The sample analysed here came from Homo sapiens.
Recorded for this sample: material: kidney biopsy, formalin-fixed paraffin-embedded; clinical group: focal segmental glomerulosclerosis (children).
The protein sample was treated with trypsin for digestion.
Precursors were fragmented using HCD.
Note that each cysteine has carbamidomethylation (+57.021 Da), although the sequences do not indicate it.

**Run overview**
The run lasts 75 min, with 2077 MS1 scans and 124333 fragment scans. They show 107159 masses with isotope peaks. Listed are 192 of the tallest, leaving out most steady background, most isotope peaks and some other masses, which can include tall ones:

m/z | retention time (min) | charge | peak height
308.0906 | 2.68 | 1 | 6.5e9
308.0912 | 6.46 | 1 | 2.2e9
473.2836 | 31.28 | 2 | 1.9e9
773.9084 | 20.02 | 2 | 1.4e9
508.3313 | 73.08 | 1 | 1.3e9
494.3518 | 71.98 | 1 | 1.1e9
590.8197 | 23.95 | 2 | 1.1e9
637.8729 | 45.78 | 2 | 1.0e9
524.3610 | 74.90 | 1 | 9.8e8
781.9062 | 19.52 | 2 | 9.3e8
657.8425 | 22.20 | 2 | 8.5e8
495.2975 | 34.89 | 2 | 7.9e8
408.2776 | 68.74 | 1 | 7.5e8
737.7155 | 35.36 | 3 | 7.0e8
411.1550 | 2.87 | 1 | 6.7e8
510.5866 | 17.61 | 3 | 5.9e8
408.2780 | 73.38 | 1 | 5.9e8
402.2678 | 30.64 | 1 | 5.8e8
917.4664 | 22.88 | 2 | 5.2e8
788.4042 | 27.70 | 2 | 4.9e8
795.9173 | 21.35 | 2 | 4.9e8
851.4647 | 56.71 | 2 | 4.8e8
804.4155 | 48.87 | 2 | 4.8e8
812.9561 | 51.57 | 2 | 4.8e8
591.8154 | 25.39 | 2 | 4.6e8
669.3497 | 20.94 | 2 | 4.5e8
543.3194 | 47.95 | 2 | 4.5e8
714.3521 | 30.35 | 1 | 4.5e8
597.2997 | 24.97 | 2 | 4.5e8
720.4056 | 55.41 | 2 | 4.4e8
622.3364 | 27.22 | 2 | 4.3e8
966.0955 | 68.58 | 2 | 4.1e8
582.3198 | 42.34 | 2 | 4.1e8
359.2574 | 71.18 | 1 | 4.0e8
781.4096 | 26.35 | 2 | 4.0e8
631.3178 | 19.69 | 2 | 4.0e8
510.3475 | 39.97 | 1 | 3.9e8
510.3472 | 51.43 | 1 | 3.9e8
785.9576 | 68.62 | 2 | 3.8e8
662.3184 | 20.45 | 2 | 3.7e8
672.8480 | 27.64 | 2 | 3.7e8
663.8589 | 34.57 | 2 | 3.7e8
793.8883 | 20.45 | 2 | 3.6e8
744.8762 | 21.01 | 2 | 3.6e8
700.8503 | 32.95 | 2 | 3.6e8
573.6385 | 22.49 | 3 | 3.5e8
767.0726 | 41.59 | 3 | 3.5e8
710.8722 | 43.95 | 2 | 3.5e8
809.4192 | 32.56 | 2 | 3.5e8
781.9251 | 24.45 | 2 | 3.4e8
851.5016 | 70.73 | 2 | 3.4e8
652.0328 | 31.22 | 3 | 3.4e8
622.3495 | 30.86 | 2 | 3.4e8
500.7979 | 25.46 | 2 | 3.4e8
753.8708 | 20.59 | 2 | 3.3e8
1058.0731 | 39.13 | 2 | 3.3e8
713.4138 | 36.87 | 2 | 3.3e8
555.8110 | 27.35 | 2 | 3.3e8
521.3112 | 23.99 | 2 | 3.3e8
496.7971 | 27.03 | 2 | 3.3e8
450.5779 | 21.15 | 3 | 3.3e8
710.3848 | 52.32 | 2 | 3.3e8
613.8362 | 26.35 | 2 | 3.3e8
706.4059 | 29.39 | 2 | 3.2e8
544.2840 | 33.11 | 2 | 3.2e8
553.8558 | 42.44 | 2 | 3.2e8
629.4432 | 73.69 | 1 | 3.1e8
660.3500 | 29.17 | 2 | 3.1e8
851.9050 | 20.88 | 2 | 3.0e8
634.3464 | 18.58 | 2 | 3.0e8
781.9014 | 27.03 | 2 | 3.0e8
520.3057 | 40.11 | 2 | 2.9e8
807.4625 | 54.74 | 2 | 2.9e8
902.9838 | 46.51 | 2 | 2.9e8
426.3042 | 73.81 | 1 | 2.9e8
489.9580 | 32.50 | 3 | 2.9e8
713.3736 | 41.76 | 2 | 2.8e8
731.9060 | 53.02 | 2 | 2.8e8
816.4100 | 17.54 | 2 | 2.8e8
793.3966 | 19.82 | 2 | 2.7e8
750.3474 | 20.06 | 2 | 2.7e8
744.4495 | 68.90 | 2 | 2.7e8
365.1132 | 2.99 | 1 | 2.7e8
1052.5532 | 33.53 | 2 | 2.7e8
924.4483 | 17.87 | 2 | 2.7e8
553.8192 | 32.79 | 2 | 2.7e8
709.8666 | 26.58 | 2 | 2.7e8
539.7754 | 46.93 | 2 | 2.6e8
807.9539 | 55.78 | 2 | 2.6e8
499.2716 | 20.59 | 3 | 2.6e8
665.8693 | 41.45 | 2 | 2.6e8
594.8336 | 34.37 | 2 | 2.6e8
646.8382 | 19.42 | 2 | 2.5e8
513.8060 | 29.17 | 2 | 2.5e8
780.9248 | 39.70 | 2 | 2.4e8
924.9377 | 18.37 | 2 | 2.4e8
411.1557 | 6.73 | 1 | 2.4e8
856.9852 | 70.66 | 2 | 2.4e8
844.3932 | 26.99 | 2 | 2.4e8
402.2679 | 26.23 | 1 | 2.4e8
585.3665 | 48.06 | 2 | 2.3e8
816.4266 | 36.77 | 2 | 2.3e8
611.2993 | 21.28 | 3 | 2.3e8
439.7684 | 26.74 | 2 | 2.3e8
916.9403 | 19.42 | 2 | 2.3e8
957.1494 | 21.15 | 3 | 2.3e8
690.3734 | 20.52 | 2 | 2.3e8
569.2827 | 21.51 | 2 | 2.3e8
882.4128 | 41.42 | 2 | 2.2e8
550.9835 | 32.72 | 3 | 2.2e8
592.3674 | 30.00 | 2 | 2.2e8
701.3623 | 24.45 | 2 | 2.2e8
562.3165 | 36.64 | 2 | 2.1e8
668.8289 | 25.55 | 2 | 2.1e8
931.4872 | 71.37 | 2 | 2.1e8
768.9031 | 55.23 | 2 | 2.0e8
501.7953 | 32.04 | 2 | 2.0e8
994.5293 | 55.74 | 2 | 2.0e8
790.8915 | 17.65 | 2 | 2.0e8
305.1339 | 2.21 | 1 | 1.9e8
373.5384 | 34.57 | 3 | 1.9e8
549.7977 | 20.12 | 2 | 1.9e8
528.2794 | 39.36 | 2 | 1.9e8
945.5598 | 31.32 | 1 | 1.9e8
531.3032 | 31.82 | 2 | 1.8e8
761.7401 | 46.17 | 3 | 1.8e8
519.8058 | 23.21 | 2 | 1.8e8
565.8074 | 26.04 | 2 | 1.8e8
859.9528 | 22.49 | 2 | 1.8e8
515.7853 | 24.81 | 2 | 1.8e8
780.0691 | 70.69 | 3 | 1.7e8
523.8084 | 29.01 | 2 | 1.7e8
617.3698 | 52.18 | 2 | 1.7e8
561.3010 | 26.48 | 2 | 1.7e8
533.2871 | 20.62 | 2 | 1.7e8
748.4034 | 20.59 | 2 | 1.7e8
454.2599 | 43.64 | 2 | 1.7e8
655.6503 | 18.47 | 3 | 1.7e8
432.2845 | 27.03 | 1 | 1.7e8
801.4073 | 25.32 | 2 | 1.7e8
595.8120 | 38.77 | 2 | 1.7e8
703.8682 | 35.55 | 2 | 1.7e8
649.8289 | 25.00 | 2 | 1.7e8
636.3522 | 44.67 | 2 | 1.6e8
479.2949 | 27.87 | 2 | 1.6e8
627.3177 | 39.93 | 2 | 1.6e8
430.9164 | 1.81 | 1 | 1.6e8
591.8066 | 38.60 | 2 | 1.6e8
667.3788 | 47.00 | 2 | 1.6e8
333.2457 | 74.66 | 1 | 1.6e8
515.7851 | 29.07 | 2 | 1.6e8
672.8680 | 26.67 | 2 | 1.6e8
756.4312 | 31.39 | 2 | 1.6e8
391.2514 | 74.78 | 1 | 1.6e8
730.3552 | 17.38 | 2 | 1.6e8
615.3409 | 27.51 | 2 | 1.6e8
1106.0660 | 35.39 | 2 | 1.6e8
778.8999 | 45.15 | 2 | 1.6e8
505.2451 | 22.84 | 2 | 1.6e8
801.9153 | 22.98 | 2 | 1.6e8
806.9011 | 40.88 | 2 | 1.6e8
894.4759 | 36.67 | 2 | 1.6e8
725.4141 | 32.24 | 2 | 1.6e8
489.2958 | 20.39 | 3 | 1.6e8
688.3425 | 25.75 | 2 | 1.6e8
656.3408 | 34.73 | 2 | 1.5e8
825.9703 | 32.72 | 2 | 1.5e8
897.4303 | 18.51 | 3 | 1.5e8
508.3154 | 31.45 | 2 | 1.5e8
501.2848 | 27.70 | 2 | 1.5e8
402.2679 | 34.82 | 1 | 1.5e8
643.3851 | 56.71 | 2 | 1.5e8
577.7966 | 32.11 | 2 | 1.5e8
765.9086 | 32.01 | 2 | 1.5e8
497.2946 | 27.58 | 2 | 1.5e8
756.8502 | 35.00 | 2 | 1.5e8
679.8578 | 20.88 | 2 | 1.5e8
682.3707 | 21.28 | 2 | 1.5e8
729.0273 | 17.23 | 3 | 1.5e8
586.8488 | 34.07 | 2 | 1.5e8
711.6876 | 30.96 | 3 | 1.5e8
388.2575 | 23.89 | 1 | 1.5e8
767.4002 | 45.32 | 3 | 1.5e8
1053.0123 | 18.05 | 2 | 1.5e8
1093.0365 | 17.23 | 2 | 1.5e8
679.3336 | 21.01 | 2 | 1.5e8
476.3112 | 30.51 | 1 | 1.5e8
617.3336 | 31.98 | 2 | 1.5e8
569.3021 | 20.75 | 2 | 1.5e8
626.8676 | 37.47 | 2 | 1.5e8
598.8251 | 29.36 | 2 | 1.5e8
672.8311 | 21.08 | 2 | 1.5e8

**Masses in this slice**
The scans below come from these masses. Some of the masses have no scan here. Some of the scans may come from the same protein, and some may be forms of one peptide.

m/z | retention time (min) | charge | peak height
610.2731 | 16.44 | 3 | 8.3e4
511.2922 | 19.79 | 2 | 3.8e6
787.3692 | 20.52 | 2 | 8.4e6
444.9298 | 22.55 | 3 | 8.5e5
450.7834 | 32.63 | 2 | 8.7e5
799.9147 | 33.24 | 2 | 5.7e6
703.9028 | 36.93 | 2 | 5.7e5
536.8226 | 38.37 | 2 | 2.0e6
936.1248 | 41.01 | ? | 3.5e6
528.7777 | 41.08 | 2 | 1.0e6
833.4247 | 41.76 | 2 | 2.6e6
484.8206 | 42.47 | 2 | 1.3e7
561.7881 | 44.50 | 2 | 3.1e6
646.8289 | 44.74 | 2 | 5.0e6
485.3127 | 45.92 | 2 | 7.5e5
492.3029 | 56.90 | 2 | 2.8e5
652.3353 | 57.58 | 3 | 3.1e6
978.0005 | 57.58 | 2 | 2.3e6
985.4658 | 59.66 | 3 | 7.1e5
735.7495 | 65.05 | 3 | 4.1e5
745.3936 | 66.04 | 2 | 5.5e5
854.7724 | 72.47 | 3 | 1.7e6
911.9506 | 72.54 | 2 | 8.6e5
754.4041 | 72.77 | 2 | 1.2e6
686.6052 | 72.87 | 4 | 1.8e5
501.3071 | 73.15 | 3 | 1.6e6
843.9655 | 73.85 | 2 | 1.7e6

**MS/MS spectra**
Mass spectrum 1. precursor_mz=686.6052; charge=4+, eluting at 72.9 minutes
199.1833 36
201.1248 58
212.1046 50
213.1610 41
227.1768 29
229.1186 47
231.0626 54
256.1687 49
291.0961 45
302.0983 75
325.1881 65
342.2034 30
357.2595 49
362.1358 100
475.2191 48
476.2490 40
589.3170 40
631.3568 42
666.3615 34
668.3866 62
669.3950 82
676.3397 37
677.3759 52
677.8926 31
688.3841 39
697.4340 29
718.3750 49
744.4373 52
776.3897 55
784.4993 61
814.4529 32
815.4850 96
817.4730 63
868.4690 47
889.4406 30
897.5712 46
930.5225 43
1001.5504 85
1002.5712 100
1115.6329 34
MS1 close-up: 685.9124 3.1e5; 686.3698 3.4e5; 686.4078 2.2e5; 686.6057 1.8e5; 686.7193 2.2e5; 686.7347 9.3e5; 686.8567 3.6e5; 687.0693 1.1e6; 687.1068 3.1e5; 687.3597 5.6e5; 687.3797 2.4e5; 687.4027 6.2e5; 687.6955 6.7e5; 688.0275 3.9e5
Assignment: none found

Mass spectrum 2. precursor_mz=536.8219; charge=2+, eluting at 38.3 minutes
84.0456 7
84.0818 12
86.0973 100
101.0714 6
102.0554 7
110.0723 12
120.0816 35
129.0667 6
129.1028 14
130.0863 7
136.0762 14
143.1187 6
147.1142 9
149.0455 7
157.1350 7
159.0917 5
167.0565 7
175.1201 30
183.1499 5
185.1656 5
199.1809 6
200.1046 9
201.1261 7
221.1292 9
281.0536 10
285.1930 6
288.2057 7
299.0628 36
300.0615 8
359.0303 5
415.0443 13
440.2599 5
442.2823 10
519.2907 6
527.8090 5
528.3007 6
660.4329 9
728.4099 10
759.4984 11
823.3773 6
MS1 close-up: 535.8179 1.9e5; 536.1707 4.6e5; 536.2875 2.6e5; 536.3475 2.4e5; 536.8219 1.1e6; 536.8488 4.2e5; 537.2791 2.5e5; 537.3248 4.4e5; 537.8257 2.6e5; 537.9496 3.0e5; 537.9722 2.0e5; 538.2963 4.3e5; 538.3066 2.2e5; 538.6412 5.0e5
Assignment: [+27.9949]-ISVFRPGLR (confidence 25%)
Fragment annotation: imm. L/I at 86.0973, imm. F at 120.0816, y1 at 175.1201, y4 at 442.2823, b6 at 728.4099, y2 at 288.2057, a2 at 201.1261, prec-NH3(2+) at 528.3007, prec-H2O(2+) at 527.8090

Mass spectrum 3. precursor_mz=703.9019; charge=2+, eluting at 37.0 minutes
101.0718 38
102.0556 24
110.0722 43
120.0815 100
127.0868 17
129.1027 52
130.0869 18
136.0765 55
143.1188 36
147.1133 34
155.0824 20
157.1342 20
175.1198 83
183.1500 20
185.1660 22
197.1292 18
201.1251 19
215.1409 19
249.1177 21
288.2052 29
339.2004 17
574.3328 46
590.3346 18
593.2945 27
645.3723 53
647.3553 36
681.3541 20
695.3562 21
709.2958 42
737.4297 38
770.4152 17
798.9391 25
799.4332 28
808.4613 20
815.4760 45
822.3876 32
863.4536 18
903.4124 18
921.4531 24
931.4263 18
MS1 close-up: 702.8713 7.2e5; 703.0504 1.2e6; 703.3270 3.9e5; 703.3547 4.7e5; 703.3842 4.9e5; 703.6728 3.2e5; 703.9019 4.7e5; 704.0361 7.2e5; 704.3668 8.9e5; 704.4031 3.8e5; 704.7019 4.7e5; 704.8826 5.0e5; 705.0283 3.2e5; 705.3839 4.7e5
Assignment: LPQLM[+15.9949]APTPPGLR (confidence 99%)
Fragment annotation: y1 at 175.1198, imm. Q at 101.0718, y7 at 737.4297, y12(2+) at 647.3553, y2 at 288.2052, a2 at 183.1500, y8 at 808.4613, b3 at 339.2004

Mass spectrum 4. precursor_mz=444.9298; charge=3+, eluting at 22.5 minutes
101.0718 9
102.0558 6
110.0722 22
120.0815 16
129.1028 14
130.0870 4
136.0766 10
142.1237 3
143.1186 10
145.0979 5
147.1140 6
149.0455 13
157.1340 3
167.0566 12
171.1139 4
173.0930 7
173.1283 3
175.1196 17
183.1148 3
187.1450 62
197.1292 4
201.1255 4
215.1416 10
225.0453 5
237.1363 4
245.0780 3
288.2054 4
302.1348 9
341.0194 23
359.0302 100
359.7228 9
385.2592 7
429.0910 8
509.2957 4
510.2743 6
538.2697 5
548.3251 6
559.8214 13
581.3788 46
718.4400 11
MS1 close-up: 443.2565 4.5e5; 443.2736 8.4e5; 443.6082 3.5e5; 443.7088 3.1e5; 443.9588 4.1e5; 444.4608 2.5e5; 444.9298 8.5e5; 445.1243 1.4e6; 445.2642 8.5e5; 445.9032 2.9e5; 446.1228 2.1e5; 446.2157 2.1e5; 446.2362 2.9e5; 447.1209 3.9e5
Assignment: TITAEVHPVPLR (confidence 99%)
Fragment annotation: a2 at 187.1450, y5 at 581.3788, imm. H at 110.0722, y1 at 175.1196, y10(2+) at 559.8214, y6 at 718.4400, b2 at 215.1416, int TAE at 302.1348, y6(2+) at 359.7228, int TA at 173.0930, y3 at 385.2592, imm. E at 102.0558, int TA-CO at 145.0979, b2-H2O at 197.1292, y2 at 288.2054, y9(2+) at 509.2957, int VH at 237.1363

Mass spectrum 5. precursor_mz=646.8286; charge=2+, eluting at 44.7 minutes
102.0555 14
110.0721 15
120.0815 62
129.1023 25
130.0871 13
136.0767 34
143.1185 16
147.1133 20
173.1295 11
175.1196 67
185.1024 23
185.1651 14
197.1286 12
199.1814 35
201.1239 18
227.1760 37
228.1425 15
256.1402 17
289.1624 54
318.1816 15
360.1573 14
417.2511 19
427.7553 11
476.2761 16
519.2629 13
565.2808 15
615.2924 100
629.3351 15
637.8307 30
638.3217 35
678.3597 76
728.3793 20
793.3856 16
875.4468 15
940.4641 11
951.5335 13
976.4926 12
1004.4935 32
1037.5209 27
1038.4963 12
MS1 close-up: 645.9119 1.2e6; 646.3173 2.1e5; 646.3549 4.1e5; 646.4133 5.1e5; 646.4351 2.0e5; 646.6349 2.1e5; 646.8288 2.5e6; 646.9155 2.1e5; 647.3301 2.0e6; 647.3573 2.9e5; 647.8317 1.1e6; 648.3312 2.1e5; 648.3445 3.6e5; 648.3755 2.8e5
Assignment: [+27.9949]-RAPFDLFENR (confidence 85%)
Fragment annotation: b5 at 615.2924, y5 at 678.3597, y1 at 175.1196, imm. F at 120.0815, y2 at 289.1624, prec-NH3(2+) at 638.3217, b8 at 1004.4935, prec-H2O(2+) at 637.8307, y8 at 1037.5209, b1 at 185.1024, b6 at 728.3793, b2 at 256.1402, y6 at 793.3856, a2 at 228.1425, b7 at 875.4468, y4 at 565.2808, int PFD at 360.1573, imm. E at 102.0555, y8(2+) at 519.2629, a8 at 976.4926, y7 at 940.4641

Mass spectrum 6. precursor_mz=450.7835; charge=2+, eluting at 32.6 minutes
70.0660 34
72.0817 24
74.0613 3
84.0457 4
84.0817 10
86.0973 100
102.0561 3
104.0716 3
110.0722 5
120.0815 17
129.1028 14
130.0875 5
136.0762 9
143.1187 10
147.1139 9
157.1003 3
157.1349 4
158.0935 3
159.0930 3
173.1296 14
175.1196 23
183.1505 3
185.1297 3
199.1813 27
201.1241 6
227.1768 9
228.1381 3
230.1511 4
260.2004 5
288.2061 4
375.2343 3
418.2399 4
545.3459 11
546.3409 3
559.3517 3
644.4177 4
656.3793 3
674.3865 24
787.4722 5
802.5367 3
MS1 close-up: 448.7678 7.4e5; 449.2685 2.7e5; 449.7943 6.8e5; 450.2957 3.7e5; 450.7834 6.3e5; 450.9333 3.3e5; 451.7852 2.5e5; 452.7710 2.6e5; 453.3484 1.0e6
Assignment: LLEERLK (confidence 80%)
Fragment annotation: imm. L/I at 86.0973, a2 at 199.1813, y5 at 674.3865, y1-H2O at 129.1028, y4 at 545.3459, imm. K-NH3 at 84.0817, y1 at 147.1139, b2 at 227.1768, y1-NH3 at 130.0875, y2 at 260.2004, y6 at 787.4722, imm. E-H2O at 84.0457, imm. E at 102.0561, y5-H2O at 656.3793

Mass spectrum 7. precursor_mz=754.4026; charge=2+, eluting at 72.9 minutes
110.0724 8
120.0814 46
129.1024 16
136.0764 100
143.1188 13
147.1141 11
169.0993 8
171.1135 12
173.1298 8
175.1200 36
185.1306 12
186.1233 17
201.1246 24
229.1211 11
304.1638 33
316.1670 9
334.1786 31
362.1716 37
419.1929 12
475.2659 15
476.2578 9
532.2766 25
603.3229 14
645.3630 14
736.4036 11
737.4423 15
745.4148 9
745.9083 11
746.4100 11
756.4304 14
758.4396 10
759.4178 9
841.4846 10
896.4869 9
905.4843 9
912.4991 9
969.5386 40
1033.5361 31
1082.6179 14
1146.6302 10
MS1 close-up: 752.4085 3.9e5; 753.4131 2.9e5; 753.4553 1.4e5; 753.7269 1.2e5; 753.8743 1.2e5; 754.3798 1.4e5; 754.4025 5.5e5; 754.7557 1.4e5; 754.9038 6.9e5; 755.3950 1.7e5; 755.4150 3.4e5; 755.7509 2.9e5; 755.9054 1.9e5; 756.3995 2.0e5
Assignment: [+27.9949]-IGYLGAM[+15.9949]LLLDER (confidence 85%)
Fragment annotation: imm. Y at 136.0764, y9-CH4SO at 969.5386, b3 at 362.1716, y1 at 175.1200, y2 at 304.1638, y9 at 1033.5361, a3 at 334.1786, b5 at 532.2766, int LD-CO at 201.1246, b4 at 475.2659, b6 at 603.3229, y5 at 645.3630, y3 at 419.1929, a2 at 171.1135, int LD at 229.1211, y6 at 758.4396, y7-CH4SO at 841.4846, y10 at 1146.6302, y7 at 905.4843

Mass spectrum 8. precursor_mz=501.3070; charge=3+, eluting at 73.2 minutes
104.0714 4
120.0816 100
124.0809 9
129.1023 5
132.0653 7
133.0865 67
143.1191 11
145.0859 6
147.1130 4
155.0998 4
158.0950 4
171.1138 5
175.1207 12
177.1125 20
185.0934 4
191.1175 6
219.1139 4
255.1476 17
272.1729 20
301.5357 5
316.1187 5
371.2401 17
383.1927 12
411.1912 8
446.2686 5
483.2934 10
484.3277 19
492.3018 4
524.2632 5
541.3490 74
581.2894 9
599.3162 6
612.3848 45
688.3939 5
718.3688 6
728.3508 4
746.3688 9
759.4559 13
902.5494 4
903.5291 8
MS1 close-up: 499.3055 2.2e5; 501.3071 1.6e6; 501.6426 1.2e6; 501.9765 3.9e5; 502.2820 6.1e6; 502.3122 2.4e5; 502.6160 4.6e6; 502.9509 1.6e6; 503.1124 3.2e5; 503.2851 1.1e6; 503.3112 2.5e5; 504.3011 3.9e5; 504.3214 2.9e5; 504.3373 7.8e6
Assignment: no confident match
Several fragments fit a peptide of similar m/z: EEGILGFFAGLVPR (3+, m/z 502.28): y1 at 175.1207, y2 at 272.1729, y3 at 371.2401, y4 at 484.3277, y5 at 541.3490, y6 at 612.3848, b7 at 746.3688, y7 at 759.4559

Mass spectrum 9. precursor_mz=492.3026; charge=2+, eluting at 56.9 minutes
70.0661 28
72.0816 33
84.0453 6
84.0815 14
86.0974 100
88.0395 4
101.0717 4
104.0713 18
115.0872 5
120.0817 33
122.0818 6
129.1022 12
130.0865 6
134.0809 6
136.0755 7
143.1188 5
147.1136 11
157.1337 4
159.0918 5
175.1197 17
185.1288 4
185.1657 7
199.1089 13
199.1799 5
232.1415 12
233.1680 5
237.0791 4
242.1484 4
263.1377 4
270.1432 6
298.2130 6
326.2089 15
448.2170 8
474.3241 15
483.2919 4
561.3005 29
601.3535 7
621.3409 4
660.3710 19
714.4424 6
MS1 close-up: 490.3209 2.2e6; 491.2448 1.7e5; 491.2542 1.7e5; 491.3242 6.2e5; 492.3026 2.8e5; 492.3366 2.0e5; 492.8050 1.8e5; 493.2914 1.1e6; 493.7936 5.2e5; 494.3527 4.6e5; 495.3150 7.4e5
Assignment: not identified

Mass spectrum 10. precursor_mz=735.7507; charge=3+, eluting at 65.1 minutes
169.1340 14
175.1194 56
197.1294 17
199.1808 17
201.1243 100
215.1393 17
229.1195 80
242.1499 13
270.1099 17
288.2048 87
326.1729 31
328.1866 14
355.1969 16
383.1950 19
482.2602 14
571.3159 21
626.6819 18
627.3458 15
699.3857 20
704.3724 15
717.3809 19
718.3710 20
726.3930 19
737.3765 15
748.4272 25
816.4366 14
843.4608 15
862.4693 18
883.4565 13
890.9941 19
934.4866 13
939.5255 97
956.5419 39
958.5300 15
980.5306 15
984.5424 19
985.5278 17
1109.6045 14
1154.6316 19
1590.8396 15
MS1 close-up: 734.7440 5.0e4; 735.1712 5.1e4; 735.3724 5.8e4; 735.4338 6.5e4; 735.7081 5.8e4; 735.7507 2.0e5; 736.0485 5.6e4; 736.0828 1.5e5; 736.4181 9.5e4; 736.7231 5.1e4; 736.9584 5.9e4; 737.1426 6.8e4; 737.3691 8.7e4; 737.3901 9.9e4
Assignment: DIVPGDIVEIAVGDK[+14.0157]VPADIR (confidence 65%); or DIVPGDIVEIAVGD[+14.0157]KVPADIR (confidence 20%)
Fragment annotation for the first candidate: a2 at 201.1243, y18(2+) at 939.5255, y2 at 288.2048, b2 at 229.1195, y1 at 175.1194, y14(2+) at 748.4272, y5 at 571.3159, y9 at 984.5424, y17(2+) at 890.9941, int PGDI at 383.1950, y11 at 1154.6316, y18(3+) at 626.6819, y16(2+) at 862.4693, int PGD at 270.1099, int VP at 197.1294, y19-NH3(2+) at 980.5306, int VP-CO at 169.1340, b5 at 482.2602, b3 at 328.1866

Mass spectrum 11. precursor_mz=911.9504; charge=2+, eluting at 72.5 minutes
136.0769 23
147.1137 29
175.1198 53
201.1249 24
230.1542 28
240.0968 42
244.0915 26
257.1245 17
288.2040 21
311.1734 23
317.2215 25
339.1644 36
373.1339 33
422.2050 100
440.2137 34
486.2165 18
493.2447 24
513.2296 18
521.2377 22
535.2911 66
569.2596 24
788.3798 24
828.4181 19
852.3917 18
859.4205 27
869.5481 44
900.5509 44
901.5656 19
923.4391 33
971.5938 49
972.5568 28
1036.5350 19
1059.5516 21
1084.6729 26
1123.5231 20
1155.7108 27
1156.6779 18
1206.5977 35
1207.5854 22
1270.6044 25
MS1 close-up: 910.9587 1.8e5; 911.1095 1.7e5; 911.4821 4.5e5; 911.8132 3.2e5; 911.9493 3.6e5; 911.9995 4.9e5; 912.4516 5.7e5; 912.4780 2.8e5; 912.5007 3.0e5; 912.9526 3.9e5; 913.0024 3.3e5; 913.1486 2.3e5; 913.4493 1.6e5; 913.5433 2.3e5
Assignment: [+27.9949]-NPVTIFSLATNEM[+15.9949]WR (confidence 35%); or [+27.9949]-NPVTIFSLATNEMW[+15.9949]R (confidence 5%)
Fragment annotation for the first candidate: b4-H2O at 422.2050, b5-H2O at 535.2911, y1 at 175.1198, b2 at 240.0968, b3 at 339.1644, y10-CH4SO at 1206.5977, b4 at 440.2137, y10 at 1270.6044, a3 at 311.1734, y9 at 1123.5231

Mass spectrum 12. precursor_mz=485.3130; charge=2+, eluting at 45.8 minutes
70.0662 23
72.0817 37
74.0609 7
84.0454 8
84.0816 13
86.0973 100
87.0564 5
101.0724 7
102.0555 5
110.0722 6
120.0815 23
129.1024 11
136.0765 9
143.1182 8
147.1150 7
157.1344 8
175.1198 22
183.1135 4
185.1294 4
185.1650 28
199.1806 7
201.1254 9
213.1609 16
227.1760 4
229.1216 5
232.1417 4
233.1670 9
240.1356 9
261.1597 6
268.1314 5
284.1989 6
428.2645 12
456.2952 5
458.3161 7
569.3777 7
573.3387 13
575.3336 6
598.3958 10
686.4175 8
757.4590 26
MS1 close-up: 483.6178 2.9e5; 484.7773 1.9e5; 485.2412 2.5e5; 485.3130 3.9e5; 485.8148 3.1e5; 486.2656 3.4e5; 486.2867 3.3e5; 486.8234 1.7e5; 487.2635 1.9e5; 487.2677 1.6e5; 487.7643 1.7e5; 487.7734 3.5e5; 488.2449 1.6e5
Assignment: VLAIN[+0.9840]ILGR (confidence 98%)
Fragment annotation: imm. L/I at 86.0973, imm. V at 72.0817, a2 at 185.1650, y7 at 757.4590, y1 at 175.1198, b2 at 213.1609, y5 at 573.3387, int IN[+0.9840]-CO at 201.1254, int LA-CO at 157.1344, y6 at 686.4175, y4 at 458.3161, int IL-CO at 199.1806, b3 at 284.1989, int IN[+0.9840] at 229.1216, int IL at 227.1760, int LA at 185.1294, y2 at 232.1417

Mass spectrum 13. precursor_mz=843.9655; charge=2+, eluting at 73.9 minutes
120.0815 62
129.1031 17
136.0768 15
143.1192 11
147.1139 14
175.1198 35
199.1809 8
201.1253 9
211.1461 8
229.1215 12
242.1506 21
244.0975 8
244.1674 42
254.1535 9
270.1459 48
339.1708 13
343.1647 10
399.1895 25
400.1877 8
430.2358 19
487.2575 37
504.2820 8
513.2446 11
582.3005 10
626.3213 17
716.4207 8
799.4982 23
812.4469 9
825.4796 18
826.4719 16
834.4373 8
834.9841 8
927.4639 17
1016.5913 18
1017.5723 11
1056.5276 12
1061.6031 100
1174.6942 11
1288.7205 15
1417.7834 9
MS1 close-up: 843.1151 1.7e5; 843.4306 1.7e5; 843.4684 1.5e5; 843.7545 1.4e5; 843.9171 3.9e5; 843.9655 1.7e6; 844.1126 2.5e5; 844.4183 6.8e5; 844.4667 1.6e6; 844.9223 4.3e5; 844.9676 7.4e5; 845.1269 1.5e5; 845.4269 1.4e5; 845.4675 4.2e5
Assignment: [+27.9949]-AAVENLPTFLVELSR (confidence 80%)
Fragment annotation: y9 at 1061.6031, imm. F at 120.0815, b3 at 270.1459, y4-NH3 at 487.2575, y1 at 175.1198, b4 at 399.1895, a3 at 242.1506, b6 at 626.3213, y11 at 1288.7205, int VE at 229.1215, y10 at 1174.6942, int VEN at 343.1647, y12 at 1417.7834, int LS at 201.1253, int LP at 211.1461, y6 at 716.4207, y4 at 504.2820

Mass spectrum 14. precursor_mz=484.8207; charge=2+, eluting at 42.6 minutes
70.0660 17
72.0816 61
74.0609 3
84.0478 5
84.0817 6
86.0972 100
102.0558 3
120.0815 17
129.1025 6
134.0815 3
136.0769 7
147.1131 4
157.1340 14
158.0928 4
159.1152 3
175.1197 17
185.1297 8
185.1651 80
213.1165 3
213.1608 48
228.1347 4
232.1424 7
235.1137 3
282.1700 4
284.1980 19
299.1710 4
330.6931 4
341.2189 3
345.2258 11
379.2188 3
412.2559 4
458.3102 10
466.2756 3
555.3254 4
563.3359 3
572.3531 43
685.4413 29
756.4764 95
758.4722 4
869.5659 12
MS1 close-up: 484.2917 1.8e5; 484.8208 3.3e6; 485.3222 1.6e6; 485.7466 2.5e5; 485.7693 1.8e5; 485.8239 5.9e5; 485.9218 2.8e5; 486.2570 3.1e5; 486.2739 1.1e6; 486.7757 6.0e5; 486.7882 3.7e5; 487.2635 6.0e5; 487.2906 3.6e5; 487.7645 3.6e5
Against scan 12, the neutral mass is about 0.98 Da lighter. The peaks in common include that scan's b2, b3, y1, y2 and y4. Moved by the same mass: that scan's y5 to 572.3531, y6 to 685.4413, y7 to 756.4764.
Assignment: VLAINILGR (confidence 99%)
Fragment annotation: imm. L/I at 86.0972, y7 at 756.4764, a2 at 185.1651, imm. V at 72.0816, b2 at 213.1608, y5 at 572.3531, y6 at 685.4413, b3 at 284.1980, y1 at 175.1197, int LA-CO at 157.1340, y8 at 869.5659, y3 at 345.2258, y4 at 458.3102, int LA at 185.1297, y2 at 232.1424, int AIN at 299.1710, y5-NH3 at 555.3254, int IN at 228.1347, y1-NH3 at 158.0928, int LAIN at 412.2559, int INI at 341.2189

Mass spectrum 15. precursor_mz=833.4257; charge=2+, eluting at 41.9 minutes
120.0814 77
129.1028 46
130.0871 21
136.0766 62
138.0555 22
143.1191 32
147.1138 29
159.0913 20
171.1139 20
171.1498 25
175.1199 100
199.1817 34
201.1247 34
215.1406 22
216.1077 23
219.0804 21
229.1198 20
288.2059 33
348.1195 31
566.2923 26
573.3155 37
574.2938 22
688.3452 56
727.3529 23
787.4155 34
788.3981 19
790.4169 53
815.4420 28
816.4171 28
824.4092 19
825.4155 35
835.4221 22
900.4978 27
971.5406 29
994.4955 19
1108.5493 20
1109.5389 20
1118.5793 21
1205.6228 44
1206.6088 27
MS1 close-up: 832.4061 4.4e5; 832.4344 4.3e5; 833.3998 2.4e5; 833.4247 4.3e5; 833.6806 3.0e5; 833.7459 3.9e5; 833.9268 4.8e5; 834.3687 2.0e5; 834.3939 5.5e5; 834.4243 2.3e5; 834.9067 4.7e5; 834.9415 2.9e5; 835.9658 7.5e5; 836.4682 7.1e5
Assignment: AM[+15.9949]ELSFALVN[+0.9840]GNNIR (confidence 90%); or AM[+15.9949]ELSFALVNGNN[+0.9840]IR (confidence 5%)
Fragment annotation for the first candidate: y1 at 175.1199, imm. F at 120.0814, y6 at 688.3452, y11 at 1205.6228, y5 at 573.3155, y7 at 787.4155, int LS at 201.1247, y2 at 288.2059, b3 at 348.1195, y9 at 971.5406, b8-CH4SO at 815.4420, y8 at 900.4978, b2 at 219.0804, prec-H2O(2+) at 824.4092

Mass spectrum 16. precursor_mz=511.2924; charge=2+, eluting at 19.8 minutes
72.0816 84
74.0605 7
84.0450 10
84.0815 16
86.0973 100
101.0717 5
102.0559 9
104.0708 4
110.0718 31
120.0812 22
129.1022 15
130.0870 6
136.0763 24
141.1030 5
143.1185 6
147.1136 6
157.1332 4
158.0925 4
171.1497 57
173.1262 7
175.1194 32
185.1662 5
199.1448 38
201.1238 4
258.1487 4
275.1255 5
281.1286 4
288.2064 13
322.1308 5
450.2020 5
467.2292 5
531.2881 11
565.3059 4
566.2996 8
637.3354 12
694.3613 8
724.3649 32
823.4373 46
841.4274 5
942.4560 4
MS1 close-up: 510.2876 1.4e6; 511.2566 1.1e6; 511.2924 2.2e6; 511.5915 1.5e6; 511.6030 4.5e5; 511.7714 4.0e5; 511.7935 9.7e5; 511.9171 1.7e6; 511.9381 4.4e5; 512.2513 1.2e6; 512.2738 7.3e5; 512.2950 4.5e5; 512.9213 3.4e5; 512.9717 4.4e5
Assignment: VVVSAVYER (confidence 99%)
Fragment annotation: imm. V at 72.0816, a2 at 171.1497, y7 at 823.4373, b2 at 199.1448, y6 at 724.3649, y1 at 175.1194, imm. Y at 136.0763, y5 at 637.3354, imm. E-H2O at 84.0450, imm. E at 102.0559, y4 at 566.2996, y3 at 467.2292, y3-NH3 at 450.2020, y1-NH3 at 158.0925, int VSA at 258.1487

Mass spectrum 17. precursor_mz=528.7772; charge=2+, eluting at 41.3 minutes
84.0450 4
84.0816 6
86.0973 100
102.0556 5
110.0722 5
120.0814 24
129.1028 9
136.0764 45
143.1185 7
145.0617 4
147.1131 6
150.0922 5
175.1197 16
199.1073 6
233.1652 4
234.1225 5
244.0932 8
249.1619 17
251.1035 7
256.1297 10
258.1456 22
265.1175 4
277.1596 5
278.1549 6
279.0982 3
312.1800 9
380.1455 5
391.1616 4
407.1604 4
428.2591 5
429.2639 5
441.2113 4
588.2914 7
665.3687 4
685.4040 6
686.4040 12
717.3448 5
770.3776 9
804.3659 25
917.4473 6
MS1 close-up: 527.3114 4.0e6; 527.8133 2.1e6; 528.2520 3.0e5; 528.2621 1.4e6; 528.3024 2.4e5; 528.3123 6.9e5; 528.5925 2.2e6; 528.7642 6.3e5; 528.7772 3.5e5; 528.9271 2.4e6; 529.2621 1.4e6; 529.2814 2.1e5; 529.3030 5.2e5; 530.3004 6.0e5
Assignment: DYLYDVLR (confidence 90%)
Fragment annotation: imm. L/I at 86.0973, imm. Y at 136.0764, y1 at 175.1197, a2 at 251.1035, y5 at 665.3687, b2 at 279.0982

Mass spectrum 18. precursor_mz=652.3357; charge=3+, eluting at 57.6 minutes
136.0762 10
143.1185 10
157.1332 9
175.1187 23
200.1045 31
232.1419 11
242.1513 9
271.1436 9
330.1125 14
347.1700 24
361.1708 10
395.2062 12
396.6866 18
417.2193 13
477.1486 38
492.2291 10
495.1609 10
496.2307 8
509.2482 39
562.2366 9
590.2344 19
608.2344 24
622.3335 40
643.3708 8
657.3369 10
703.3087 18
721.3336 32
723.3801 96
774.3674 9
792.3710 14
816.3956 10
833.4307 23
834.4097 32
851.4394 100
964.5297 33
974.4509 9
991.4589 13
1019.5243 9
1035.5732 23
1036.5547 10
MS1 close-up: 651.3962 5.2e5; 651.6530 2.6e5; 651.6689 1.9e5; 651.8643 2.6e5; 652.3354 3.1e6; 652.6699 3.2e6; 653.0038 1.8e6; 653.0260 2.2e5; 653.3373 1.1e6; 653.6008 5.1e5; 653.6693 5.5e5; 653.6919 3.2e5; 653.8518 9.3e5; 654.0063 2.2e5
Assignment: EM[+15.9949]AM[+15.9949]LIAQALQTINYGR (confidence 99%)
Fragment annotation: y7 at 851.4394, y6 at 723.3801, y5 at 622.3335, y4 at 509.2482, b4-H2O at 477.1486, y8 at 964.5297, y7-NH3 at 834.4097, b6 at 721.3336, int AQ at 200.1045, b5 at 608.2344, y9 at 1035.5732, y1 at 175.1187, y7-H2O at 833.4307, b5-H2O at 590.2344, b6-H2O at 703.3087, b7 at 792.3710, b3-H2O at 330.1125, b9 at 991.4589, y7-H2O(2+) at 417.2193, y3 at 395.2062, y2 at 232.1419, imm. Y at 136.0762, y4-NH3 at 492.2291, b4 at 495.1609, b9-NH3 at 974.4509, int AQA at 271.1436, b7-H2O at 774.3674, int LQ at 242.1513

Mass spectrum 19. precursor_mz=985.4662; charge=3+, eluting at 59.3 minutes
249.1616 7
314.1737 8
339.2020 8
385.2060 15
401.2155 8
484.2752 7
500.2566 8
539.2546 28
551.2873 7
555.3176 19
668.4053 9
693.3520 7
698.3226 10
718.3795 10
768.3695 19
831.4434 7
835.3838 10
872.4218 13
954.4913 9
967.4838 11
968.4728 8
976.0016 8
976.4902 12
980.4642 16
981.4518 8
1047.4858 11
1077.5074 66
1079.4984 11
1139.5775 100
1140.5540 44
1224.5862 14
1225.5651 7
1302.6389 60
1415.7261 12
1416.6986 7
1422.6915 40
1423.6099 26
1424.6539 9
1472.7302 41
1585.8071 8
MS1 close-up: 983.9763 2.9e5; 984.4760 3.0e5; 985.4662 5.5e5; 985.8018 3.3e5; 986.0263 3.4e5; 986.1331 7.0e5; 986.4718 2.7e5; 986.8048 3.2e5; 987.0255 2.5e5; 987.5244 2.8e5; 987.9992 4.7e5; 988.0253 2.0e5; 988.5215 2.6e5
Assignment: YLGDASVEPDPLQM[+15.9949]PTFPPDYGFPER (confidence 90%)
Fragment annotation: y9 at 1077.5074, y12 at 1422.6915, y9(2+) at 539.2546, y6 at 768.3695, y8 at 980.4642, y10 at 1224.5862, b10 at 1047.4858, b8 at 835.3838, int PDPLQM[+15.9949] at 698.3226, y3 at 401.2155, int PLQ at 339.2020, a2 at 249.1616, int PDPLQ at 551.2873

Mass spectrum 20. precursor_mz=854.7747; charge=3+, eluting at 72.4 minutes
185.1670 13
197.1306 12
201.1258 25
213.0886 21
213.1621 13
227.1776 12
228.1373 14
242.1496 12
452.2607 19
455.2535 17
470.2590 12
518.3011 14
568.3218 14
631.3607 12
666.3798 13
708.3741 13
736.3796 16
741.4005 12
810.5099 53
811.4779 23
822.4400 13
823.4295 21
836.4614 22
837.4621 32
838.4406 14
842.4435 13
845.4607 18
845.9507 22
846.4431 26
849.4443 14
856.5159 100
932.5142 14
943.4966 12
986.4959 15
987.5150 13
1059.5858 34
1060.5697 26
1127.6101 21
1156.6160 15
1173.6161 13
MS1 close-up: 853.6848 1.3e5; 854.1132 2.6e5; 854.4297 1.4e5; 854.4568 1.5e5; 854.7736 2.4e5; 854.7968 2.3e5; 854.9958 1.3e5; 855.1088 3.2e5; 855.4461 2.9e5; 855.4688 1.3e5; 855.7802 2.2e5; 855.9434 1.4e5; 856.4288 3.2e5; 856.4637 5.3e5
Assignment: unidentified

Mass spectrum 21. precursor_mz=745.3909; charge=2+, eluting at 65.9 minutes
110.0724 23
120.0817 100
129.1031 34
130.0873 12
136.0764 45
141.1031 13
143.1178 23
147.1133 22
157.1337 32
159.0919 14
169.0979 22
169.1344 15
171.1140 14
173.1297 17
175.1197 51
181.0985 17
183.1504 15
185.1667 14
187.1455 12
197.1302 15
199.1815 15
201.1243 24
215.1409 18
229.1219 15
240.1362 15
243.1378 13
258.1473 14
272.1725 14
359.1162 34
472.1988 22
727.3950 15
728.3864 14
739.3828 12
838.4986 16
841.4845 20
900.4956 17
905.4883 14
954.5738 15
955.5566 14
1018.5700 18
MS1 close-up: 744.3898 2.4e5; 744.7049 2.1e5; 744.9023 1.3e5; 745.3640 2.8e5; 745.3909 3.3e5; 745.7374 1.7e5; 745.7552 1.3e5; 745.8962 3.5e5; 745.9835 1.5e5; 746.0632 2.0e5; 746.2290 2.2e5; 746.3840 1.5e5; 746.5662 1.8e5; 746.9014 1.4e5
Assignment: none found

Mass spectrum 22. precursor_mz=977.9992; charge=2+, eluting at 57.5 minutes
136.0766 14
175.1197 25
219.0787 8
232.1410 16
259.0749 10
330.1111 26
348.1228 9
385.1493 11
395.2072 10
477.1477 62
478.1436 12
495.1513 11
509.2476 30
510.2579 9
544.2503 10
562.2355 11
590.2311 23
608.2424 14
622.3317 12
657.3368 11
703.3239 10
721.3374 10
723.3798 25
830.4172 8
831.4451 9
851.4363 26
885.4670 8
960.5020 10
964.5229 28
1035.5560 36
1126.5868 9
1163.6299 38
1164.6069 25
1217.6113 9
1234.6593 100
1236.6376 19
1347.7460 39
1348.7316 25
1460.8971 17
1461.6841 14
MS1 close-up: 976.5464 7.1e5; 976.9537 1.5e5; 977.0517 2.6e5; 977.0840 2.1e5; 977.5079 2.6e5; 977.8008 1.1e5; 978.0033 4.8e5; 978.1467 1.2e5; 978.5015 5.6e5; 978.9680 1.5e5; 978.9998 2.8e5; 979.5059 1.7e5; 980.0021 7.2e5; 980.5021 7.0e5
The same neutral mass as scan 18, in a different charge state and at about the same time. Shared peaks include that scan's y2, y3, y4, y5, y6, y7, y8 and y9.
Assignment: EM[+15.9949]AM[+15.9949]LIAQALQTINYGR (confidence 99%)
Fragment annotation: y11 at 1234.6593, b4-H2O at 477.1477, y12 at 1347.7460, y10 at 1163.6299, y9 at 1035.5560, y4 at 509.2476, y8 at 964.5229, b3-H2O at 330.1111, y7 at 851.4363, y1 at 175.1197, y6 at 723.3798, b5-H2O at 590.2311, y2 at 232.1410, b5 at 608.2424, imm. Y at 136.0766, y5 at 622.3317, b4 at 495.1513, b2-H2O at 259.0749, b6-H2O at 703.3239, y3 at 395.2072, b6 at 721.3374, b3 at 348.1228, y15-NH3(2+) at 831.4451, y11-NH3 at 1217.6113, int M[+15.9949]A at 219.0787

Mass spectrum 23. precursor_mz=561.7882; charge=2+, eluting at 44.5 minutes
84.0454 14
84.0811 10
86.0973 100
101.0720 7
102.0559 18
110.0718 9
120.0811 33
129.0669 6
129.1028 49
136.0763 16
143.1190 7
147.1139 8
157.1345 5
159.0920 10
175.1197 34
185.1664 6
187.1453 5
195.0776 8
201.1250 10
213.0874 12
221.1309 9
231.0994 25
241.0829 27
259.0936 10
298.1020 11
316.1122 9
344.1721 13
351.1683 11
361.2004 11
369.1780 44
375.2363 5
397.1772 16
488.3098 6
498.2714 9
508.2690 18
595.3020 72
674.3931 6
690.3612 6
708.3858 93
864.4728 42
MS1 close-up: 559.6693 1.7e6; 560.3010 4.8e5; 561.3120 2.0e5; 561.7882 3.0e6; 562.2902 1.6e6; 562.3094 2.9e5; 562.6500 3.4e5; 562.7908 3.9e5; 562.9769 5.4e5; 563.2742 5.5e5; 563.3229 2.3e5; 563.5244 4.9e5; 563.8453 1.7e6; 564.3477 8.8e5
Assignment: EQ[+0.9840]GVLSFWR (confidence 98%)
Fragment annotation: imm. L/I at 86.0973, y5 at 708.3858, y4 at 595.3020, y7 at 864.4728, y1 at 175.1197, imm. F at 120.0811, b2-H2O at 241.0829, a2 at 231.0994, a1 at 102.0559, y3 at 508.2690, b4-H2O at 397.1772, imm. E-H2O at 84.0454, y2-NH3 at 344.1721, b3-H2O at 298.1020, y2 at 361.2004, int LS at 201.1250, b2 at 259.0936, imm. W at 159.0920, b3 at 316.1122

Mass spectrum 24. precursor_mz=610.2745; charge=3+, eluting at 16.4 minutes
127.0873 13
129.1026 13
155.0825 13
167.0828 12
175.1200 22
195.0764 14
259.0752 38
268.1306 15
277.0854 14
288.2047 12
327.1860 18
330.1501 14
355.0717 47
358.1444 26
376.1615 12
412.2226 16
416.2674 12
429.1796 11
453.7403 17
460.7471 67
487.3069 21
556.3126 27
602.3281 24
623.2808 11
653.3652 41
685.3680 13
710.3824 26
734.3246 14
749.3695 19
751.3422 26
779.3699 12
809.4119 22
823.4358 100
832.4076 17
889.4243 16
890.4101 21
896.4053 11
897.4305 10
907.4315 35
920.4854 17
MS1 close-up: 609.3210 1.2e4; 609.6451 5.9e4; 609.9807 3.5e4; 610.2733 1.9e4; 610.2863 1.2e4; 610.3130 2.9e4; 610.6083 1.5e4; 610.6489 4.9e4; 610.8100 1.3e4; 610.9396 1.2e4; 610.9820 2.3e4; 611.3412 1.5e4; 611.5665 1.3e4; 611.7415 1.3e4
Assignment: EM[+15.9949]VATQQEM[+31.9898]MDAQLR (confidence 45%); or EM[+15.9949]VATQQEMM[+31.9898]DAQLR (confidence 40%)
Fragment annotation for the first candidate: b2-H2O at 259.0752, b3-H2O at 358.1444, y5 at 602.3281, y1 at 175.1200, y4 at 487.3069, b2 at 277.0854, y2 at 288.2047, y3 at 416.2674, b3 at 376.1615, b4-H2O at 429.1796, y7 at 896.4053

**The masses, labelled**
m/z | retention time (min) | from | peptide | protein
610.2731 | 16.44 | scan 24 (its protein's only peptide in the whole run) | EM[+15.9949]VATQQEM[+31.9898]MDAQLR (site uncertain) | NDUFB7 (rests on one peptide)
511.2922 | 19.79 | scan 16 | VVVSAVYER | USH1C
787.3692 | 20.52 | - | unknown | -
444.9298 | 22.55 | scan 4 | TITAEVHPVPLR | USH1C
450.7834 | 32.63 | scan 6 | LLEERLK (uncertain) | -
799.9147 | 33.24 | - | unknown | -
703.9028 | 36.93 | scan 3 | LPQLM[+15.9949]APTPPGLR | DOCK6
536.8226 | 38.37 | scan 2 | [+27.9949]-ISVFRPGLR (only a guess) | SSBP1, if the peptide is right
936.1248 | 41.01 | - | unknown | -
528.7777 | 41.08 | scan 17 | DYLYDVLR | USH1C
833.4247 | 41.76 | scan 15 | AM[+15.9949]ELSFALVN[+0.9840]GNNIR (site uncertain) | AP1G1
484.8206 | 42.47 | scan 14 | VLAINILGR | AP1G1
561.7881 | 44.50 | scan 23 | EQ[+0.9840]GVLSFWR | SLC25A5 (or a close relative)
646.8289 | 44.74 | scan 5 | [+27.9949]-RAPFDLFENR | HSP90AA1
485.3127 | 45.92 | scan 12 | VLAIN[+0.9840]ILGR | AP1G1
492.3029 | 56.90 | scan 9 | unknown | -
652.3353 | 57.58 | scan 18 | EM[+15.9949]AM[+15.9949]LIAQALQTINYGR | IMPA2
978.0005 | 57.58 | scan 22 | EM[+15.9949]AM[+15.9949]LIAQALQTINYGR | IMPA2
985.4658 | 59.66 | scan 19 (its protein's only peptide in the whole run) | YLGDASVEPDPLQM[+15.9949]PTFPPDYGFPER | NDUFB7 (rests on one peptide)
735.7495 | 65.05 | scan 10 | DIVPGDIVEIAVGDK[+14.0157]VPADIR (site uncertain) | ATP2A2
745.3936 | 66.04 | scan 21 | unknown | -
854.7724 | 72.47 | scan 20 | unknown | -
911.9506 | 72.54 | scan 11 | [+27.9949]-NPVTIFSLATNEM[+15.9949]WR (only a guess) | SSBP1, if the peptide is right
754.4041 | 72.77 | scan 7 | [+27.9949]-IGYLGAM[+15.9949]LLLDER | AP1G1
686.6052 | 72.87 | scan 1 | unknown | -
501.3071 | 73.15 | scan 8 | unknown | -
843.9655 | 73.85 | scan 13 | [+27.9949]-AAVENLPTFLVELSR (uncertain) | KPNB1, if the peptide is right

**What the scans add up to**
- Scans 4, 16 and 17: 3 peptides of Harmonin (USH1C, Q9Y6N9). These scans cover residues 24-31, 389-400 and 479-487 of its 552 residues.
- Scans 7, 12, 14 and 15: 3 peptides of AP-1 complex subunit gamma-1 (AP1G1, O43747). These scans cover residues 84-96, 307-315 and 365-379 of its 822 residues.
- Scans 19 and 24: 2 peptides of NADH dehydrogenase [ubiquinone] 1 beta subcomplex subunit 7 (NDUFB7, P17568). These scans cover residues 9-34 and 38-52 of its 137 residues.